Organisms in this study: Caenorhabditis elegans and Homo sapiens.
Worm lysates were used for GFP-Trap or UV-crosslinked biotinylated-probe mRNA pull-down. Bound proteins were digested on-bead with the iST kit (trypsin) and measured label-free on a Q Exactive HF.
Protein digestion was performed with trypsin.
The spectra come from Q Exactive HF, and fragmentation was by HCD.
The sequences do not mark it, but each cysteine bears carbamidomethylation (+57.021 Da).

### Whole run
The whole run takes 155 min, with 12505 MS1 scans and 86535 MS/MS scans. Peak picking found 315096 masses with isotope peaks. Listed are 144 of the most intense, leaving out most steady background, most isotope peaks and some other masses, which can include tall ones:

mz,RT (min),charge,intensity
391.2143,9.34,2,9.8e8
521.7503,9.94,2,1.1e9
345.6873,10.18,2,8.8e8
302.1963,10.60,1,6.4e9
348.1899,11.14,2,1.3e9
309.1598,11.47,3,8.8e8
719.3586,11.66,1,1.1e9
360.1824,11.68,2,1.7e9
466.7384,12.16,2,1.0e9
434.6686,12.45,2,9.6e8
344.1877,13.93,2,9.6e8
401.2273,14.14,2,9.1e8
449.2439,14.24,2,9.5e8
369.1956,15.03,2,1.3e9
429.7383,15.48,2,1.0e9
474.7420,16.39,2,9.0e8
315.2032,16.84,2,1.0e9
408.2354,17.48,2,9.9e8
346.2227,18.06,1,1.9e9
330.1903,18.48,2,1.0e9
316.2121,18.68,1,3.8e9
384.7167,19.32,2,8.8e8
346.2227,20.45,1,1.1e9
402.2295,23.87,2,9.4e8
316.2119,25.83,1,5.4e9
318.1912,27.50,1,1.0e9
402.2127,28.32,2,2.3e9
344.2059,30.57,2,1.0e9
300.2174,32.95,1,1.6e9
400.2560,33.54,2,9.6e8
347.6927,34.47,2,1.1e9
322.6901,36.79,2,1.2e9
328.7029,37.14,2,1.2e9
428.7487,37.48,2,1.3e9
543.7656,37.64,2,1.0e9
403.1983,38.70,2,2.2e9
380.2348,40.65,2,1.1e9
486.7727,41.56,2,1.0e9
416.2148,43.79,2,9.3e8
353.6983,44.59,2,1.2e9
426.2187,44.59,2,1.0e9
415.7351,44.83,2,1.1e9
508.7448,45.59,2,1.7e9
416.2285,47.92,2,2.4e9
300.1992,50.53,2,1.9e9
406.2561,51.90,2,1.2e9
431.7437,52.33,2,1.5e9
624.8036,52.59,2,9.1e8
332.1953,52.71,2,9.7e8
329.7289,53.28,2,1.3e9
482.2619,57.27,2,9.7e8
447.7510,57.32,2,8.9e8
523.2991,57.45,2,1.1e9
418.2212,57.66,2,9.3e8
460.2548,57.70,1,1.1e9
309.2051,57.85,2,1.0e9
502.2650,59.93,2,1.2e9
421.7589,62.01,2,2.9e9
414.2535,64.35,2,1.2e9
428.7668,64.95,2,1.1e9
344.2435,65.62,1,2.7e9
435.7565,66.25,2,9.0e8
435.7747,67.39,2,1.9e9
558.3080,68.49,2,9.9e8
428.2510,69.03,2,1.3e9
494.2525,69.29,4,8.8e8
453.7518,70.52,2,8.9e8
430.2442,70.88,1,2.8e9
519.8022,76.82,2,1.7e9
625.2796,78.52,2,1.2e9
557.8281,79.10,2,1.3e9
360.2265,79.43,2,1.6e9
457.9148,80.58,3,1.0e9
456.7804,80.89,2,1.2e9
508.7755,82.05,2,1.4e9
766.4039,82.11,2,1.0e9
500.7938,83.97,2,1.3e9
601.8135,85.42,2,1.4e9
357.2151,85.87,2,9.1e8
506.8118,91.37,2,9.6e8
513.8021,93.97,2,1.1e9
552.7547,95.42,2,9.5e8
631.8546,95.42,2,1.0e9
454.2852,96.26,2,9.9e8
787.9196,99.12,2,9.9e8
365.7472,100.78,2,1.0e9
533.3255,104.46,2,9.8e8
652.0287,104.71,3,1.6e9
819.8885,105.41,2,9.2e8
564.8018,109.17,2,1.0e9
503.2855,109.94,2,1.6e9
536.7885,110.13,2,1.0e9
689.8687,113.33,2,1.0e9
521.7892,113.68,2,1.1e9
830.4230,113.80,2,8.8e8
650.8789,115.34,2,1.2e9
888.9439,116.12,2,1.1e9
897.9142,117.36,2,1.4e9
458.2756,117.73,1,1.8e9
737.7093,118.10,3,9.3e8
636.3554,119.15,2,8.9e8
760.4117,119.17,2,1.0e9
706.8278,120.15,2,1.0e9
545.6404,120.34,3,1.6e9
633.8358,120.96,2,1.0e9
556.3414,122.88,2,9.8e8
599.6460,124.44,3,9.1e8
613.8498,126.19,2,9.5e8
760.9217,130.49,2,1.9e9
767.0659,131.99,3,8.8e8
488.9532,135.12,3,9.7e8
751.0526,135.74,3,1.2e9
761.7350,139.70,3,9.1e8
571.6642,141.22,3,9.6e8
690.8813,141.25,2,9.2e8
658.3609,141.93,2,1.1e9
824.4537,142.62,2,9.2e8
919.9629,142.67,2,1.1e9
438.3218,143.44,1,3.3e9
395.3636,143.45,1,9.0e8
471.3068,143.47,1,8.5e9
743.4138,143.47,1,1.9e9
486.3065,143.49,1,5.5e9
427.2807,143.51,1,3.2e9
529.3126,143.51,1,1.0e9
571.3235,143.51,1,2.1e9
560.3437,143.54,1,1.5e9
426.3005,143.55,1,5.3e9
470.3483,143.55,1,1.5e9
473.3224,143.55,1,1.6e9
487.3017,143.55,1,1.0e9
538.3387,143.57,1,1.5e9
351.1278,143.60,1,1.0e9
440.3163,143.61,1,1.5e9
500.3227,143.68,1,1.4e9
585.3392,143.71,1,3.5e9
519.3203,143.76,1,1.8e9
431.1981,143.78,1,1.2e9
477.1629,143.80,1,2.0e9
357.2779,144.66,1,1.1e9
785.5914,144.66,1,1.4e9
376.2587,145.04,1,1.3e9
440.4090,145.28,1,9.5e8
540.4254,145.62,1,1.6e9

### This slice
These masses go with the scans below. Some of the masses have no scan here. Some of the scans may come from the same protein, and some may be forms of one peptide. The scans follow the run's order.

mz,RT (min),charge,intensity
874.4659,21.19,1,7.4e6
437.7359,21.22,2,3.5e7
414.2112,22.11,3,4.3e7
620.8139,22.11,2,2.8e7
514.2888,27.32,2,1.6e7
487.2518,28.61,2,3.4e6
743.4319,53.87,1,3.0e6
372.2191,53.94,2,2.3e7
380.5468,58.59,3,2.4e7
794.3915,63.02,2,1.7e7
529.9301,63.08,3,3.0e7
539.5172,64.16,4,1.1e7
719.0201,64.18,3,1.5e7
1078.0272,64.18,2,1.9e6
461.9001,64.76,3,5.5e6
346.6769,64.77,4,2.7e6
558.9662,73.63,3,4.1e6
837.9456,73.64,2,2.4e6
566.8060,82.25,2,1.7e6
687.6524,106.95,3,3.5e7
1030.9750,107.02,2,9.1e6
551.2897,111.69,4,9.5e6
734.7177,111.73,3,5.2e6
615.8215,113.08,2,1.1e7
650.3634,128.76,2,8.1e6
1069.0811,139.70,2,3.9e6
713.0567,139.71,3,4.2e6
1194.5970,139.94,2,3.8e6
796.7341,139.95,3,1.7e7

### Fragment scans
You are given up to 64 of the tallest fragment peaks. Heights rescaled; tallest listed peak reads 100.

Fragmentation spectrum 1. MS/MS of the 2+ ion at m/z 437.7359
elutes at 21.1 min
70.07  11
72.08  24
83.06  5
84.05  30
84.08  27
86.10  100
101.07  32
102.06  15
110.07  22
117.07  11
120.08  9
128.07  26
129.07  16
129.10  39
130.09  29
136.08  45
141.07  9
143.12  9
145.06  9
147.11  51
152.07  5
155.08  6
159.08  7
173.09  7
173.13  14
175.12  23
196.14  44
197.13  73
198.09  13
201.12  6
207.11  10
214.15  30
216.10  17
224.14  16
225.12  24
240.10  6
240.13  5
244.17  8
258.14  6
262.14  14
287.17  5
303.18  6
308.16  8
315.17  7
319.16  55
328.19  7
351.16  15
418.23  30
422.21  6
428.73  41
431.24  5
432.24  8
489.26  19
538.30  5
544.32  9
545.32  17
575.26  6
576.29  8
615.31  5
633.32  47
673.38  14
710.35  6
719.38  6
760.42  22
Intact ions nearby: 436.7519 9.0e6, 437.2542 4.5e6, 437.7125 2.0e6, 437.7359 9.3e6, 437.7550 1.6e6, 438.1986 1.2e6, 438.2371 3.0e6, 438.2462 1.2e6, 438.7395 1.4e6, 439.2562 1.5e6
Best hit: QLGSAVGDK, 99%
Peak annotations:
72.08 → V immonium
84.05 → Q-17 immonium
84.08 → K-17 immonium
86.10 → L/I immonium
101.07 → a1
117.07 → int GS-28
129.10 → y1-18
130.09 → y1-17
141.07 → int SA-18
145.06 → int GS
147.11 → y1
159.08 → int SA
198.09 → int GSA-18
214.15 → a2
216.10 → int GSA
224.14 → b2-18
225.12 → b2-17
262.14 → y2
308.16 → y7-18^2
315.17 → int GSAV
319.16 → y3
418.23 → y4
428.73 → precursor-18^2
489.26 → y5
538.30 → b6-18
615.31 → y7-18
633.32 → y7
710.35 → b8-18

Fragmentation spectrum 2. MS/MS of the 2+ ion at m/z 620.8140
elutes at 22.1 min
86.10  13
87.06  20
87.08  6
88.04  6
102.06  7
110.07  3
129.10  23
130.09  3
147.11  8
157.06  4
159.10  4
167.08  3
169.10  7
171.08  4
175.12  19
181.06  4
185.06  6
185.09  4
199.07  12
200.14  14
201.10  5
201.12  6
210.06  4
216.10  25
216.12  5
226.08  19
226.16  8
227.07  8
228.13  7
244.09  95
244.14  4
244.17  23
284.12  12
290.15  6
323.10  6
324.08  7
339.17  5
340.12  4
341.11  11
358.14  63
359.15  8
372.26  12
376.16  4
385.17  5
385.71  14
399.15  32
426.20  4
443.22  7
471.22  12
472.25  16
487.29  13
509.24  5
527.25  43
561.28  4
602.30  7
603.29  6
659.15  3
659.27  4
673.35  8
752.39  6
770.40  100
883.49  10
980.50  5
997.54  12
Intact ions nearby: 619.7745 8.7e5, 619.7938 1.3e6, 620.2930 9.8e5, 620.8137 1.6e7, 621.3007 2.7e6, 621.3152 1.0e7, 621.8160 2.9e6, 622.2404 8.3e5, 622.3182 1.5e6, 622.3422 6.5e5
Best hit: NENLPADDKPK, 99%
Peak annotations:
86.10 → L/I immonium
87.06 → a1
88.04 → D immonium
102.06 → E immonium
129.10 → y1-18
130.09 → y1-17
147.11 → y1
169.10 → int PA
200.14 → int NL-28
216.10 → a2
226.08 → b2-18
226.16 → y2-18
227.07 → b2-17
228.13 → int NL
244.09 → b2
244.17 → y2
284.12 → int PAD
340.12 → b3-18
341.11 → b3-17
358.14 → b3
372.26 → y3
385.71 → y7^2
399.15 → int PADD
443.22 → a4
471.22 → b4
487.29 → y4
527.25 → int PADDK
673.35 → y6
752.39 → y7-18
770.40 → y7
883.49 → y8
980.50 → y9-17
997.54 → y9

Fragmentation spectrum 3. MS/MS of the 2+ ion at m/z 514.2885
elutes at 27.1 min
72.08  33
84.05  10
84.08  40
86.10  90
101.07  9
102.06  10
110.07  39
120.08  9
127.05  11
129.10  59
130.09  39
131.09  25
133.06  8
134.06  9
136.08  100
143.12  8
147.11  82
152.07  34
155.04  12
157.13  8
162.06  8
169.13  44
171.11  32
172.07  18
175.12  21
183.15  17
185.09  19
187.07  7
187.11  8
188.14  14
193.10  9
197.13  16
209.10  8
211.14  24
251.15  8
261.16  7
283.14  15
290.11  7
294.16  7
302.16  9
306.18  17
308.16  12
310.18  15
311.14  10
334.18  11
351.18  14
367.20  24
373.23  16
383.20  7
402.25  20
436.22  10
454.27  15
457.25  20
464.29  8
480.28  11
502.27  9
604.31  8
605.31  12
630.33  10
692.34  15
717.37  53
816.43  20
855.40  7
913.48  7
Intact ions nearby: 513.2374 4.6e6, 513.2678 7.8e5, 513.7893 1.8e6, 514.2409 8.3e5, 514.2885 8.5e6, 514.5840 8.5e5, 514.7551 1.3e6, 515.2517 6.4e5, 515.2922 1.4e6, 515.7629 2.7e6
Best hit: LPVSQAQQR at M+1, 90%
Peak annotations:
72.08 → V immonium
84.05 → Q-17 immonium
86.10 → L/I immonium
101.07 → Q immonium
175.12 → y1
183.15 → a2
211.14 → b2
457.25 → y8^2
502.27 → y4
630.33 → y5
717.37 → y6
816.43 → y7
913.48 → y8

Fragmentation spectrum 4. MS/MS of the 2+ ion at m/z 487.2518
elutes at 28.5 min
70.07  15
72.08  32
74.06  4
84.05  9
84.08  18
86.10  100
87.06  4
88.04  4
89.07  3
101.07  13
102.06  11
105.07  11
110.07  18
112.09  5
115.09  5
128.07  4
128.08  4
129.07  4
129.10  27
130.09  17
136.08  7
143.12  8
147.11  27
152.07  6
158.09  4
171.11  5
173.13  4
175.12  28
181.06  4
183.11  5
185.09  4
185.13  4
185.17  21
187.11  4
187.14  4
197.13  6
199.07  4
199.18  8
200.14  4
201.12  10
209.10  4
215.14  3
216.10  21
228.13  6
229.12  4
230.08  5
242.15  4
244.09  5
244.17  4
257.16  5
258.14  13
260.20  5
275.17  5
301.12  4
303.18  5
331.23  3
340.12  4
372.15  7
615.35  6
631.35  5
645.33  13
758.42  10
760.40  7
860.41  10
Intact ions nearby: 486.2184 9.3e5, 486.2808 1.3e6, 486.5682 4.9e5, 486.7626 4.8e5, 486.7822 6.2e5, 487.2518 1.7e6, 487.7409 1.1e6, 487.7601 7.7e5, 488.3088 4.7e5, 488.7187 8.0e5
Best hit: LN(deam)NANDAIK, 60%; or LNN(deam)ANDAIK, 25%
Peak annotations under the best match:
84.08 → K-17 immonium
86.10 → L/I immonium
87.06 → N immonium
88.04 → D immonium
129.10 → y1-18
130.09 → y1-17
147.11 → y1
201.12 → a2
229.12 → b2
260.20 → y2
301.12 → int N(deam)NA
331.23 → y3
372.15 → int ANDA
631.35 → y6
860.41 → y8

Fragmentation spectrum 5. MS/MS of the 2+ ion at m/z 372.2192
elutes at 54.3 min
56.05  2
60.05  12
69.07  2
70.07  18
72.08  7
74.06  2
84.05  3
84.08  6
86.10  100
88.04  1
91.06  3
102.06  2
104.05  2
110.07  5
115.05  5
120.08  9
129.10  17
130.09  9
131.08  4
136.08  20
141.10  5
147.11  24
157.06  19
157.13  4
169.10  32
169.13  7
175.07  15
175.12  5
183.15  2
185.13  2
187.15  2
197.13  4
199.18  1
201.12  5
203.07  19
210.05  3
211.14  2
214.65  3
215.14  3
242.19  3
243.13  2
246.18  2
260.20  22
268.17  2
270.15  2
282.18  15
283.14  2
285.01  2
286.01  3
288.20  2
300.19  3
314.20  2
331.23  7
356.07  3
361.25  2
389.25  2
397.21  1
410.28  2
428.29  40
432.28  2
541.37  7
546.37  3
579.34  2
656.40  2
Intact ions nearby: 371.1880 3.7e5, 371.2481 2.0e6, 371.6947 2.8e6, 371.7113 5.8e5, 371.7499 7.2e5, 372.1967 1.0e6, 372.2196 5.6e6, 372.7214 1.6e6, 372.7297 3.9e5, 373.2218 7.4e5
Best hit: SDIPALK, 95%
Peak annotations:
60.05 → a1
70.07 → P immonium
84.08 → K-17 immonium
86.10 → L/I immonium
88.04 → D immonium
129.10 → y1-18
130.09 → y1-17
141.10 → int PA-28
147.11 → y1
157.13 → int AL-28
169.10 → int PA
175.07 → a2
183.15 → int IP-28
185.13 → int AL
203.07 → b2
211.14 → int IP
214.65 → y4^2
242.19 → y2-18
260.20 → y2
282.18 → int IPA
331.23 → y3
397.21 → int DIPA
410.28 → y4-18
428.29 → y4
541.37 → y5
656.40 → y6

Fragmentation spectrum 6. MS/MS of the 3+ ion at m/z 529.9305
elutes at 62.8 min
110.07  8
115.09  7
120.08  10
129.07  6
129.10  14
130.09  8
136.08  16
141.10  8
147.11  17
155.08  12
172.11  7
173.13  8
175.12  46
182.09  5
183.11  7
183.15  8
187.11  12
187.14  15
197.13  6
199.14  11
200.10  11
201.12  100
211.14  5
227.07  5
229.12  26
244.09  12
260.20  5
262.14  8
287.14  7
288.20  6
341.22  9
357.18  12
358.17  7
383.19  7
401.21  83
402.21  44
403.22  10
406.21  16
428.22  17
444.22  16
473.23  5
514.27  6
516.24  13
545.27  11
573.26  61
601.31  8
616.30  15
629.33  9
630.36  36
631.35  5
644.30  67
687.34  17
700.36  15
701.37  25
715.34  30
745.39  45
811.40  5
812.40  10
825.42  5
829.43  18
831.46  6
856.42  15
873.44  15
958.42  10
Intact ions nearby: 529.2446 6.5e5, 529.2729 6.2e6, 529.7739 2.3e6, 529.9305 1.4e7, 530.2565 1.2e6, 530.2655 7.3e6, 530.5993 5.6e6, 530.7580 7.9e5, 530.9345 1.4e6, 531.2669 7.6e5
Best hit: RSAEEAAQDVENLR, 99%
Peak annotations:
175.12 → y1
287.14 → b5^2
288.20 → y2
358.17 → b7^2
428.22 → y7-18^2
444.22 → b4
514.27 → y4-17
545.27 → a5
573.26 → b5
616.30 → a6
630.36 → y5
644.30 → b6
687.34 → a7
715.34 → b7
745.39 → y6
856.42 → y7-17
873.44 → y7
958.42 → b9
Probable second peptide in the scan: DIQAIDPER/2 at m/z 528.77, with b2 229.12, b3 357.18, y3 401.21, y4 516.24, y5 629.33, y6 700.36

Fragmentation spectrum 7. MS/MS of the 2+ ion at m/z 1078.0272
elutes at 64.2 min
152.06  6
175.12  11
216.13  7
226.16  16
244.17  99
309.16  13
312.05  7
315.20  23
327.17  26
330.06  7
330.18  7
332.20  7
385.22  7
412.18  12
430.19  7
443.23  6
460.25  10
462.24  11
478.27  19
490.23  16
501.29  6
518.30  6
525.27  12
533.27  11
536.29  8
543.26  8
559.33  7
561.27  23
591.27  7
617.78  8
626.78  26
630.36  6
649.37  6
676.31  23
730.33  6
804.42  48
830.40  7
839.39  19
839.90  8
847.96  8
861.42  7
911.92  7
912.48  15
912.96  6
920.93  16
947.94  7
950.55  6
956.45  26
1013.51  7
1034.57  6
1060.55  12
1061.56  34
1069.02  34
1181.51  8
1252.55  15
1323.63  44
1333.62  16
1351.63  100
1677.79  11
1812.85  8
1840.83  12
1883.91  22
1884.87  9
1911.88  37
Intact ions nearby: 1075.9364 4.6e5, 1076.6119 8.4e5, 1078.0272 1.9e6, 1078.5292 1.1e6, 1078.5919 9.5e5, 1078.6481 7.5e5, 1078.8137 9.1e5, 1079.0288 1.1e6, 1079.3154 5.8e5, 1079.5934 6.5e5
Best hit: ESDELRHNAEAVPTQYAPK, 99%
Peak annotations:
226.16 → y2-18
244.17 → y2
309.16 → int PTQ-18
315.20 → y3
327.17 → int PTQ
460.25 → y4-18
478.27 → y4
490.23 → int PTQY
561.27 → int PTQYA
591.27 → b10^2
617.78 → b11-18^2
626.78 → b11^2
676.31 → b12^2
730.33 → b6
804.42 → y7
830.40 → b15-18^2
839.39 → b15^2
847.96 → y15^2
911.92 → b16-18^2
912.48 → y16^2
920.93 → b16^2
947.94 → b17-17^2
956.45 → b17^2
1013.51 → y18^2
1069.02 → precursor-18^2
1181.51 → b10
1252.55 → b11
1323.63 → a12
1333.62 → b12-18
1351.63 → b12
1677.79 → b15
1812.85 → a16
1840.83 → b16
1911.88 → b17

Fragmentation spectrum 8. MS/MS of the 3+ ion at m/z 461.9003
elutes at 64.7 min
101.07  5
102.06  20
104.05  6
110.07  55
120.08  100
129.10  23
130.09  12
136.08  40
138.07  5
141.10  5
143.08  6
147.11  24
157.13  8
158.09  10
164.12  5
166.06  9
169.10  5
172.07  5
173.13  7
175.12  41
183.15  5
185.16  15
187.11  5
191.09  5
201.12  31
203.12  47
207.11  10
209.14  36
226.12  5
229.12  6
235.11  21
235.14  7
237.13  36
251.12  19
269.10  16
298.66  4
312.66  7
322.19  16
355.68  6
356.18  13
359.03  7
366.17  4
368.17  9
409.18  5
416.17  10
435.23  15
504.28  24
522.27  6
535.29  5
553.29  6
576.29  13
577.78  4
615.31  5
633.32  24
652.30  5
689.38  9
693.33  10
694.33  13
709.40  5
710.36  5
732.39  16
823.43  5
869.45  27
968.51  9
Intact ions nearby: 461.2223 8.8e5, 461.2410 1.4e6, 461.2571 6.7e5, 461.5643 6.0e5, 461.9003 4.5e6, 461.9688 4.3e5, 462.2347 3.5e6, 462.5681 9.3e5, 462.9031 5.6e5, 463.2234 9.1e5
Best hit: FMHVHVESIER, 99%
Peak annotations:
102.06 → E immonium
104.05 → M immonium
110.07 → H immonium
120.08 → F immonium
158.09 → y1-17
175.12 → y1
251.12 → a2
366.17 → int HVE
368.17 → int MHV
416.17 → b3
435.23 → y7^2
504.28 → y4
553.29 → y9^2
615.31 → y5-18
633.32 → y5
652.30 → b5
732.39 → y6
869.45 → y7
968.51 → y8

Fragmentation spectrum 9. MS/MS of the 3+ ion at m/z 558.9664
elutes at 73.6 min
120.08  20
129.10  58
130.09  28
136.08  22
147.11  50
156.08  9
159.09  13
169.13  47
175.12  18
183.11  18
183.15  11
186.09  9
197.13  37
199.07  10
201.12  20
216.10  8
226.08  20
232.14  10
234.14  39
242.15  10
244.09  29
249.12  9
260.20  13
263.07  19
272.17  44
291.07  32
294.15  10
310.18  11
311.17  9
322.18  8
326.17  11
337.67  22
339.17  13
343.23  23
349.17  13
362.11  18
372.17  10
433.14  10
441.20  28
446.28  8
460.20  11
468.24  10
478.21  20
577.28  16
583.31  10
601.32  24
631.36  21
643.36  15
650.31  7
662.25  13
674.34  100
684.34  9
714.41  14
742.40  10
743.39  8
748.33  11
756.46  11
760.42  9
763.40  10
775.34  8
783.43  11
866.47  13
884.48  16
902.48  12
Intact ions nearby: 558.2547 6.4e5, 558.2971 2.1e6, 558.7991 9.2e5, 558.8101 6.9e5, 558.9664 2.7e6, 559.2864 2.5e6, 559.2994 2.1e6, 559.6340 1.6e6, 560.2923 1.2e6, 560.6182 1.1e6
Best hit: KLEETLSTVPVEDSK, 99%
Peak annotations:
129.10 → y1-18
130.09 → y1-17
147.11 → y1
234.14 → y2
326.17 → int PVE
337.67 → y6^2
343.23 → a3
349.17 → y3
441.20 → int PVED
460.20 → y4-18
478.21 → y4
577.28 → y5
583.31 → b5-18
601.32 → b5
674.34 → y6
714.41 → b6
783.43 → b7-18
884.48 → b8-18
902.48 → b8

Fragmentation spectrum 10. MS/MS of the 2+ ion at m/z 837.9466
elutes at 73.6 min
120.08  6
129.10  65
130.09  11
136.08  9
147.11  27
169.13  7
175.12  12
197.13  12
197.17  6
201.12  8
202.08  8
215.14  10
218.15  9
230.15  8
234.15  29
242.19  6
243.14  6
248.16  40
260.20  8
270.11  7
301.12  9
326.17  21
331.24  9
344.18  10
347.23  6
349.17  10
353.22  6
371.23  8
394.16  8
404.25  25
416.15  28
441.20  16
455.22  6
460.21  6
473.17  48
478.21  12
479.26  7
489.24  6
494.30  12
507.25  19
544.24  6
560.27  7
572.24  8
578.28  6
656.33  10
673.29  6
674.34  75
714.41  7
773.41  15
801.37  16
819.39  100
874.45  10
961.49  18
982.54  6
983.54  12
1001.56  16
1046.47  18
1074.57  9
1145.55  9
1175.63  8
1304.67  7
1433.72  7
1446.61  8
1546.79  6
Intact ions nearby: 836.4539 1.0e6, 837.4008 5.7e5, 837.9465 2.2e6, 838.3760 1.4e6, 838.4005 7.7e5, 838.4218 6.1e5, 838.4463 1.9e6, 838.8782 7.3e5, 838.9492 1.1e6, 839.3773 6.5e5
The same neutral mass as scan 9, in a different charge state and at about the same time. The peaks in common include that scan's b6, y1, y2, y3, y4 and y6.
Best hit: KLEETLSTVPVEDSK, 99%
Peak annotations:
129.10 → y1-18
130.09 → y1-17
147.11 → y1
234.15 → y2
242.19 → b2
326.17 → int PVE
344.18 → int ETL
349.17 → y3
353.22 → b3-18
371.23 → b3
441.20 → int PVED
460.21 → y4-18
478.21 → y4
560.27 → y5-17
656.33 → y6-18
674.34 → y6
714.41 → b6
773.41 → y7
874.45 → y8
961.49 → y9
983.54 → b9-18
1001.56 → b9
1074.57 → y10
1175.63 → y11
1304.67 → y12
1433.72 → y13
1546.79 → y14

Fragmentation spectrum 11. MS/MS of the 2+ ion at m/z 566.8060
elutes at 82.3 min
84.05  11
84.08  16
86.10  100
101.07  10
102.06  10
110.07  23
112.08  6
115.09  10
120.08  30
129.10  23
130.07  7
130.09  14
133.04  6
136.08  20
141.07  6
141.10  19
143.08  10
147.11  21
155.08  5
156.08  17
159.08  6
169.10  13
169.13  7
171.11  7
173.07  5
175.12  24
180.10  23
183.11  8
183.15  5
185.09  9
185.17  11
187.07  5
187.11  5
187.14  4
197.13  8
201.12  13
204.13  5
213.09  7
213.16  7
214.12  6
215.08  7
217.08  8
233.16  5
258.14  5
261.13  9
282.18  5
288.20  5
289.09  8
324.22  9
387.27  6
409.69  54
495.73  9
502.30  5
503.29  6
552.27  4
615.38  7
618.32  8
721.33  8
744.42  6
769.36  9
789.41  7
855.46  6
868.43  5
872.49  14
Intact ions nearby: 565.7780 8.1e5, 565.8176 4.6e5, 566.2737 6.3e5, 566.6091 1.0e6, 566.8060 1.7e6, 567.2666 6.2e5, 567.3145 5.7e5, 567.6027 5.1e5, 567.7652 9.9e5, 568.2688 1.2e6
Best hit: IM(ox)QEIDVLR, 99%
Peak annotations:
84.05 → E-18 immonium
86.10 → L/I immonium
101.07 → Q immonium
102.06 → E immonium
175.12 → y1
197.13 → b2-64
261.13 → b2
288.20 → y2
387.27 → y3
502.30 → y4
615.38 → y5
744.42 → y6
855.46 → y7-17
872.49 → y7

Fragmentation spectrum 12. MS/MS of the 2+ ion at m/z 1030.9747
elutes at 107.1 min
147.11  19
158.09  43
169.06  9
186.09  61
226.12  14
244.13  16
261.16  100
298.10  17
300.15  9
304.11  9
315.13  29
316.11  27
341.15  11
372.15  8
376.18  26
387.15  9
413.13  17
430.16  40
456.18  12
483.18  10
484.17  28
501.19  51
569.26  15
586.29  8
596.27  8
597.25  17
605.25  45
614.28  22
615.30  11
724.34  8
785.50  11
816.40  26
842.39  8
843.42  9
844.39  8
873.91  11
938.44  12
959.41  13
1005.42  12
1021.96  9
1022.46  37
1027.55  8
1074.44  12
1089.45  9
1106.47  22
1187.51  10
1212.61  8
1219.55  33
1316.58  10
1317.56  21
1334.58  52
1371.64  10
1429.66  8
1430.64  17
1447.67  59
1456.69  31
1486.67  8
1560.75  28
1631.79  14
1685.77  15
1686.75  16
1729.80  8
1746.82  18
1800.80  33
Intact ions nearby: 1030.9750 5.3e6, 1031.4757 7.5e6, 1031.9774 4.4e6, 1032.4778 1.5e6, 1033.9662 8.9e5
Best hit: NAEDALLDITREDGGDDNK, 99%
Peak annotations:
147.11 → y1
158.09 → a2
169.06 → b2-17
186.09 → b2
244.13 → y2-17
261.16 → y2
298.10 → b3-17
300.15 → int DAL
315.13 → b3
316.11 → int AED
376.18 → y3
387.15 → int AEDA
413.13 → b4-17
430.16 → b4
483.18 → b5-18
484.17 → b5-17
501.19 → b5
586.29 → a6
596.27 → b6-18
597.25 → b6-17
605.25 → y6
614.28 → b6
724.34 → y13^2
816.40 → y15^2
842.39 → b8
873.91 → y16^2
938.44 → y17^2
1005.42 → y9
1021.96 → precursor-18^2
1022.46 → precursor-17^2
1089.45 → y10-17
1106.47 → y10
1212.61 → b11
1219.55 → y11
1316.58 → y12-18
1317.56 → y12-17
1334.58 → y12
1429.66 → y13-18
1430.64 → y13-17
1447.67 → y13
1456.69 → b13
1560.75 → y14
1631.79 → y15
1685.77 → b16
1729.80 → y16-17
1746.82 → y16
1800.80 → b17

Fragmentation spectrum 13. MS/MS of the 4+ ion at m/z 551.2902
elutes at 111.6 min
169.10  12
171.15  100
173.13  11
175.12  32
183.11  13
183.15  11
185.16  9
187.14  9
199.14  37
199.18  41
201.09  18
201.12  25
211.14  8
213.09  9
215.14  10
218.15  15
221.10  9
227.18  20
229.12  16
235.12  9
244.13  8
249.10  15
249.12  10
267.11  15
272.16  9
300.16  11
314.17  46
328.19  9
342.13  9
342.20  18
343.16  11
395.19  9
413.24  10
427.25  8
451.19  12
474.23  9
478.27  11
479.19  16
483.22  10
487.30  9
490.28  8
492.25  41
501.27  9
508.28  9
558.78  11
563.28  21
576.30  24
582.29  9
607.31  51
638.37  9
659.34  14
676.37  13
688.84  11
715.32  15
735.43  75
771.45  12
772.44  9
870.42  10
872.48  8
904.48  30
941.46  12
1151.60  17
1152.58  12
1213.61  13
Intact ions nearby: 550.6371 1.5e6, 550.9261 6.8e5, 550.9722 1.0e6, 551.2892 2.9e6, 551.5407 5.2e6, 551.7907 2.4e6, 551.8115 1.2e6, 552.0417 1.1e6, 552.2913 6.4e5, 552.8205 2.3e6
Best hit: AAAEVLSALYPDEHPHNVLR, 90%
Peak annotations:
175.12 → y1
272.16 → int LSA
300.16 → int AEV
342.13 → int PDE
342.20 → int EVL
343.16 → b4
413.24 → int AEVL
479.19 → int PDEH
501.27 → y8^2
558.78 → y9^2
607.31 → y10^2
638.37 → y5
688.84 → y11^2
735.43 → y6
872.48 → y7
1213.61 → y10

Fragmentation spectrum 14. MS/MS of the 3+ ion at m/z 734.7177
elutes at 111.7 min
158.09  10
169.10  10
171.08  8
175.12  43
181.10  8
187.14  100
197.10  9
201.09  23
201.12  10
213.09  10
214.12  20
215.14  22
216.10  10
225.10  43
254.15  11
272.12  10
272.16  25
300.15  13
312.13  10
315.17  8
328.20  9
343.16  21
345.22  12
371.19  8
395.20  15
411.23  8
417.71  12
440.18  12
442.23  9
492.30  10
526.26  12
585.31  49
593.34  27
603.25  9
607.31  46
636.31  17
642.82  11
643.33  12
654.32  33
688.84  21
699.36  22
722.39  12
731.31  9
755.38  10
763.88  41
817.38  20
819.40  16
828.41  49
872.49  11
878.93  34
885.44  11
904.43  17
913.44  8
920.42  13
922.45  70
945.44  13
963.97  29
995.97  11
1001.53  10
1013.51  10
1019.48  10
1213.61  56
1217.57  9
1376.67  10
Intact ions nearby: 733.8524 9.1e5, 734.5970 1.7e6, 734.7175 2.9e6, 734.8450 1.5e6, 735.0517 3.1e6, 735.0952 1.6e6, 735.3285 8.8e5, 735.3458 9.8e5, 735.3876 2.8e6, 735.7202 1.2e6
The same neutral mass as scan 13, in a different charge state and at about the same time. Shared peaks include that scan's b4, y1, y7, y10, y10^2 and y11^2.
Best hit: AAAEVLSALYPDEHPHNVLR, 90%
Peak annotations:
158.09 → y1-17
175.12 → y1
214.12 → b3
254.15 → int LSA-18
272.12 → int AAE
272.16 → int LSA
300.15 → int AEV
315.17 → a4
343.16 → b4
371.19 → int AAEV
442.23 → b5
607.31 → y10^2
688.84 → y11^2
872.49 → y7
1001.53 → y8
1213.61 → y10
1376.67 → y11

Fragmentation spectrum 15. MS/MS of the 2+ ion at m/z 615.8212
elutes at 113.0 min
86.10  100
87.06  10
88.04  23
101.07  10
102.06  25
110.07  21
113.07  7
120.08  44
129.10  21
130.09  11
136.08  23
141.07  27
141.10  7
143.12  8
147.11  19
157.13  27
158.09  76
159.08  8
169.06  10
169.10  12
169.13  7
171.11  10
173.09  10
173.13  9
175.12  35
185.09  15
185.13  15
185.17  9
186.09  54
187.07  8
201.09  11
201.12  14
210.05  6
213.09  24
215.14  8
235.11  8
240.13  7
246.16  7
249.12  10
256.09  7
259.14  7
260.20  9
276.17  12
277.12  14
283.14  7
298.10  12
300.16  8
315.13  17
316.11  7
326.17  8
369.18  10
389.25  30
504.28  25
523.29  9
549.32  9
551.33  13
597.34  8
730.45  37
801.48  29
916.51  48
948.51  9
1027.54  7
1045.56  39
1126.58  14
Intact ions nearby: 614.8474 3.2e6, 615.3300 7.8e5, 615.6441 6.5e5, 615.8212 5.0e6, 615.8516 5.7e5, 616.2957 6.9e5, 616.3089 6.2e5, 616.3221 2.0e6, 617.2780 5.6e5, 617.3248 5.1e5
Against scan 12, the neutral mass is about 830.31 Da lighter. The peaks in common include scan 12's b2 and b3. Moved by the same mass: scan 12's y10 to 276.17 (y2 here), y11 to 389.25 (y3 here), y12 to 504.28 (y4 here), y14 to 730.45 (y6 here), y15 to 801.48 (y7 here).
Best hit: NAEDALLDITR, 99%
Peak annotations:
86.10 → L/I immonium
87.06 → a1
88.04 → D immonium
102.06 → E immonium
157.13 → int AL-28
158.09 → a2
159.08 → int DA-28
169.06 → b2-17
173.09 → int AE-28
175.12 → y1
185.13 → int AL
186.09 → b2
187.07 → int DA
201.09 → int AE
215.14 → int IT
259.14 → y2-17
276.17 → y2
298.10 → b3-17
300.16 → int DAL
315.13 → b3
316.11 → int AED
389.25 → y3
504.28 → y4
523.29 → y9^2
730.45 → y6
801.48 → y7
916.51 → y8
1027.54 → y9-18
1045.56 → y9

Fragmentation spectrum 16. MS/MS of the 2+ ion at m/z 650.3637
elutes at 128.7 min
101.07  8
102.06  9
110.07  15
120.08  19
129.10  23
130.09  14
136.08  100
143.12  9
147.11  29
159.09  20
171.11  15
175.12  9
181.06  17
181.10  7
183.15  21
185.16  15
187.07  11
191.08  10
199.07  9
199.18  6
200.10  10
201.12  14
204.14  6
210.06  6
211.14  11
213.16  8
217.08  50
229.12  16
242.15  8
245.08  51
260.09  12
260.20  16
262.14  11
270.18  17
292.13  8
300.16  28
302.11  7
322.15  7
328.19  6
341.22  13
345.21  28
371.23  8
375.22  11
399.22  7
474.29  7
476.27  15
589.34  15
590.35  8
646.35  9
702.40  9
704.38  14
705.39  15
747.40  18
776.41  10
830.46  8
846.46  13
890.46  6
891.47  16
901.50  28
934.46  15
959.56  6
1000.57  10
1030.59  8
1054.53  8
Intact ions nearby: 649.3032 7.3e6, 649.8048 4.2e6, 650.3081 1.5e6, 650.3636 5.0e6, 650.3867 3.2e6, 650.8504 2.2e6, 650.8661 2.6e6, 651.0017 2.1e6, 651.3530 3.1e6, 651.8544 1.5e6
Best hit: ADIVAQIDVLDK, 99%
Peak annotations:
101.07 → Q immonium
129.10 → y1-18
130.09 → y1-17
147.11 → y1
187.07 → b2
262.14 → y2
300.16 → b3
371.23 → a4
375.22 → y3
399.22 → b4
474.29 → y4
702.40 → y6
830.46 → y7
901.50 → y8
1000.57 → y9
Probable second peptide in the scan: GLVALVTGGASGLGK/2 at m/z 650.39, with b2 171.11, y2 204.14, b3 270.18, b4 341.22, y8 646.35, y9 747.40, y10 846.46, y11 959.56, y12 1030.59

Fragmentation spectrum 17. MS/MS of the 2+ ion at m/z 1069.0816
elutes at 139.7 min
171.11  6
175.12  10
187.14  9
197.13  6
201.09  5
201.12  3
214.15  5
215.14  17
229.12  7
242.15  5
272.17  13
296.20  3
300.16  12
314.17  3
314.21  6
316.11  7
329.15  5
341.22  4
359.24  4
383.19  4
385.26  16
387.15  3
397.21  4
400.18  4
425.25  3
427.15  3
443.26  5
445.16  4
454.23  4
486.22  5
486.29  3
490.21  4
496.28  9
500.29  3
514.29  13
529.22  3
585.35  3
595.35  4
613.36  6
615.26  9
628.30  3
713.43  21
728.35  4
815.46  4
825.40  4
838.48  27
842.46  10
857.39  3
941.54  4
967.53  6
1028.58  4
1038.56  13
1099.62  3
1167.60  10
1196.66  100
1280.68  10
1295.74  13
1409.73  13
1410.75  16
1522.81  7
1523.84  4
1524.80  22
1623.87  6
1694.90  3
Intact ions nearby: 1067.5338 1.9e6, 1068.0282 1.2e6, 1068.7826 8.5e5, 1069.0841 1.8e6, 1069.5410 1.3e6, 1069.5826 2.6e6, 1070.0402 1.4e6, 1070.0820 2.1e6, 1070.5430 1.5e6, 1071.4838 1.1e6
Best hit: TLVEAVNDVPASVEPSAVALR, 99%
Peak annotations:
171.11 → int AV
175.12 → y1
187.14 → a2
197.13 → b2-18
201.09 → int EA
201.12 → int VE-28
215.14 → b2
229.12 → int VE
242.15 → int AVA
296.20 → b3-18
300.16 → int VEA
314.21 → b3
329.15 → int VND
359.24 → y3
383.19 → int DVPA
400.18 → int AVND
443.26 → b4
486.29 → a5
496.28 → b5-18
514.29 → b5
595.35 → b6-18
613.36 → b6
713.43 → y7
825.40 → b8-17
941.54 → y9
1028.58 → y10
1038.56 → b10
1099.62 → y11
1196.66 → y12
1295.74 → y13
1410.75 → y14
1524.80 → y15
1623.87 → y16
1694.90 → y17

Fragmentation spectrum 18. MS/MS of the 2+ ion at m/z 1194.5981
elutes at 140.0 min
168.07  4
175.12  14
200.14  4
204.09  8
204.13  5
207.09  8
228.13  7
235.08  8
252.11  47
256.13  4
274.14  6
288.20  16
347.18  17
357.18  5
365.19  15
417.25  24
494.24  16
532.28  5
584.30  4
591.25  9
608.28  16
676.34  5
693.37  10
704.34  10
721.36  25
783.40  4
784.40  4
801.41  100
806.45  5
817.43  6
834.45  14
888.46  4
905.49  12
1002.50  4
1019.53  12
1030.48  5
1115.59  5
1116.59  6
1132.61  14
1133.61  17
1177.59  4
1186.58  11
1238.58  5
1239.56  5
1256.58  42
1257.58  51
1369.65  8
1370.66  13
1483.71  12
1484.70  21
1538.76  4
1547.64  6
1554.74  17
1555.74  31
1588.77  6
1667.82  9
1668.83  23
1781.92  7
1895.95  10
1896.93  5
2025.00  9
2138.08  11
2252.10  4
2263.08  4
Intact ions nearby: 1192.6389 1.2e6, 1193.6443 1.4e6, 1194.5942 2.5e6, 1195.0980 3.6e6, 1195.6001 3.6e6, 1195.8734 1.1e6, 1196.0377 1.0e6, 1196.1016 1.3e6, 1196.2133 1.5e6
Best hit: HNLENLLANLPENDPTADELR, 98%
Peak annotations:
175.12 → y1
200.14 → int NL-28
228.13 → int NL
235.08 → b2-17
252.11 → b2
288.20 → y2
347.18 → b3-18
357.18 → int NLE
365.19 → b3
417.25 → y3
494.24 → b4
532.28 → y4
591.25 → b5-17
608.28 → b5
693.37 → a6
704.34 → b6-17
721.36 → b6
783.40 → y7-18
801.41 → y7
806.45 → a7
817.43 → b7-17
834.45 → b7
888.46 → b8-17
905.49 → b8
1002.50 → b9-17
1019.53 → b9
1030.48 → y9
1115.59 → b10-17
1116.59 → b10-17 13C
1132.61 → b10
1133.61 → b10 13C
1256.58 → y11
1257.58 → y11 13C
1369.65 → y12
1370.66 → y12 13C
1483.71 → y13
1484.70 → y13 13C
1554.74 → y14
1555.74 → y14 13C
1667.82 → y15

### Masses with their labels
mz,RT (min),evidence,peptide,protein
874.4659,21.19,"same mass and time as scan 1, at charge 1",QLGSAVGDK,anc-1
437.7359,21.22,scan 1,QLGSAVGDK,anc-1
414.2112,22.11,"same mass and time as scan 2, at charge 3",NENLPADDKPK,anc-1
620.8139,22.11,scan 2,NENLPADDKPK,anc-1
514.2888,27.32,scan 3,LPVSQAQQR at M+1,anc-1
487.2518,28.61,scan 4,LN(deam)NANDAIK (site uncertain),anc-1
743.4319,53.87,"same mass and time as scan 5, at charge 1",SDIPALK,anc-1 (or a close relative)
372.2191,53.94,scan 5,SDIPALK,anc-1 (or a close relative)
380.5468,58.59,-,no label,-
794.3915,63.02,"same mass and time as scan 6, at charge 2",RSAEEAAQDVENLR,anc-1
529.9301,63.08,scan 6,RSAEEAAQDVENLR,anc-1
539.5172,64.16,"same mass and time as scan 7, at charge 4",ESDELRHNAEAVPTQYAPK,anc-1
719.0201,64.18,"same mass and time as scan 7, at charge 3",ESDELRHNAEAVPTQYAPK,anc-1
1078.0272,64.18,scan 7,ESDELRHNAEAVPTQYAPK,anc-1
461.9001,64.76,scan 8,FMHVHVESIER,anc-1
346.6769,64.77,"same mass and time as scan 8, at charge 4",FMHVHVESIER,anc-1
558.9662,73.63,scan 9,KLEETLSTVPVEDSK,anc-1
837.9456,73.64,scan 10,KLEETLSTVPVEDSK,anc-1
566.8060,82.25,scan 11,IM(ox)QEIDVLR,anc-1
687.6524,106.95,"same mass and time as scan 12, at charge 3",NAEDALLDITREDGGDDNK,anc-1
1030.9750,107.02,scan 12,NAEDALLDITREDGGDDNK,anc-1
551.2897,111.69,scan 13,AAAEVLSALYPDEHPHNVLR,anc-1
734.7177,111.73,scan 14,AAAEVLSALYPDEHPHNVLR,anc-1
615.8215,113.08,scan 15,NAEDALLDITR,anc-1
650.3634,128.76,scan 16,ADIVAQIDVLDK,anc-1
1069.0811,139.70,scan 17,TLVEAVNDVPASVEPSAVALR,anc-1
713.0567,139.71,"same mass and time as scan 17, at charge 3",TLVEAVNDVPASVEPSAVALR,anc-1
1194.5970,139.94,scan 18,HNLENLLANLPENDPTADELR,anc-1
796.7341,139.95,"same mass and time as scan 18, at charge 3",HNLENLLANLPENDPTADELR,anc-1

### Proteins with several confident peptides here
- Scans 1, 2, 3, 4, 5, 6, 7, 8, 9, 10, 11, 12, 13, 14, 15, 16, 17 and 18: 16 peptides of Nuclear anchorage protein 1 (anc-1, Q9N4M4). These scans cover residues 2609-2623, 2753-2764, 2852-2860, 3058-3068, 3097-3105, 3139-3159, 3404-3424, 3440-3448, 3461-3479, 3569-3587, 3666-3679, 3777-3783, 8232-8240, 8280-8290 and 8421-8440 of its 8545 residues. 1 of the peptides could also come from a close relative.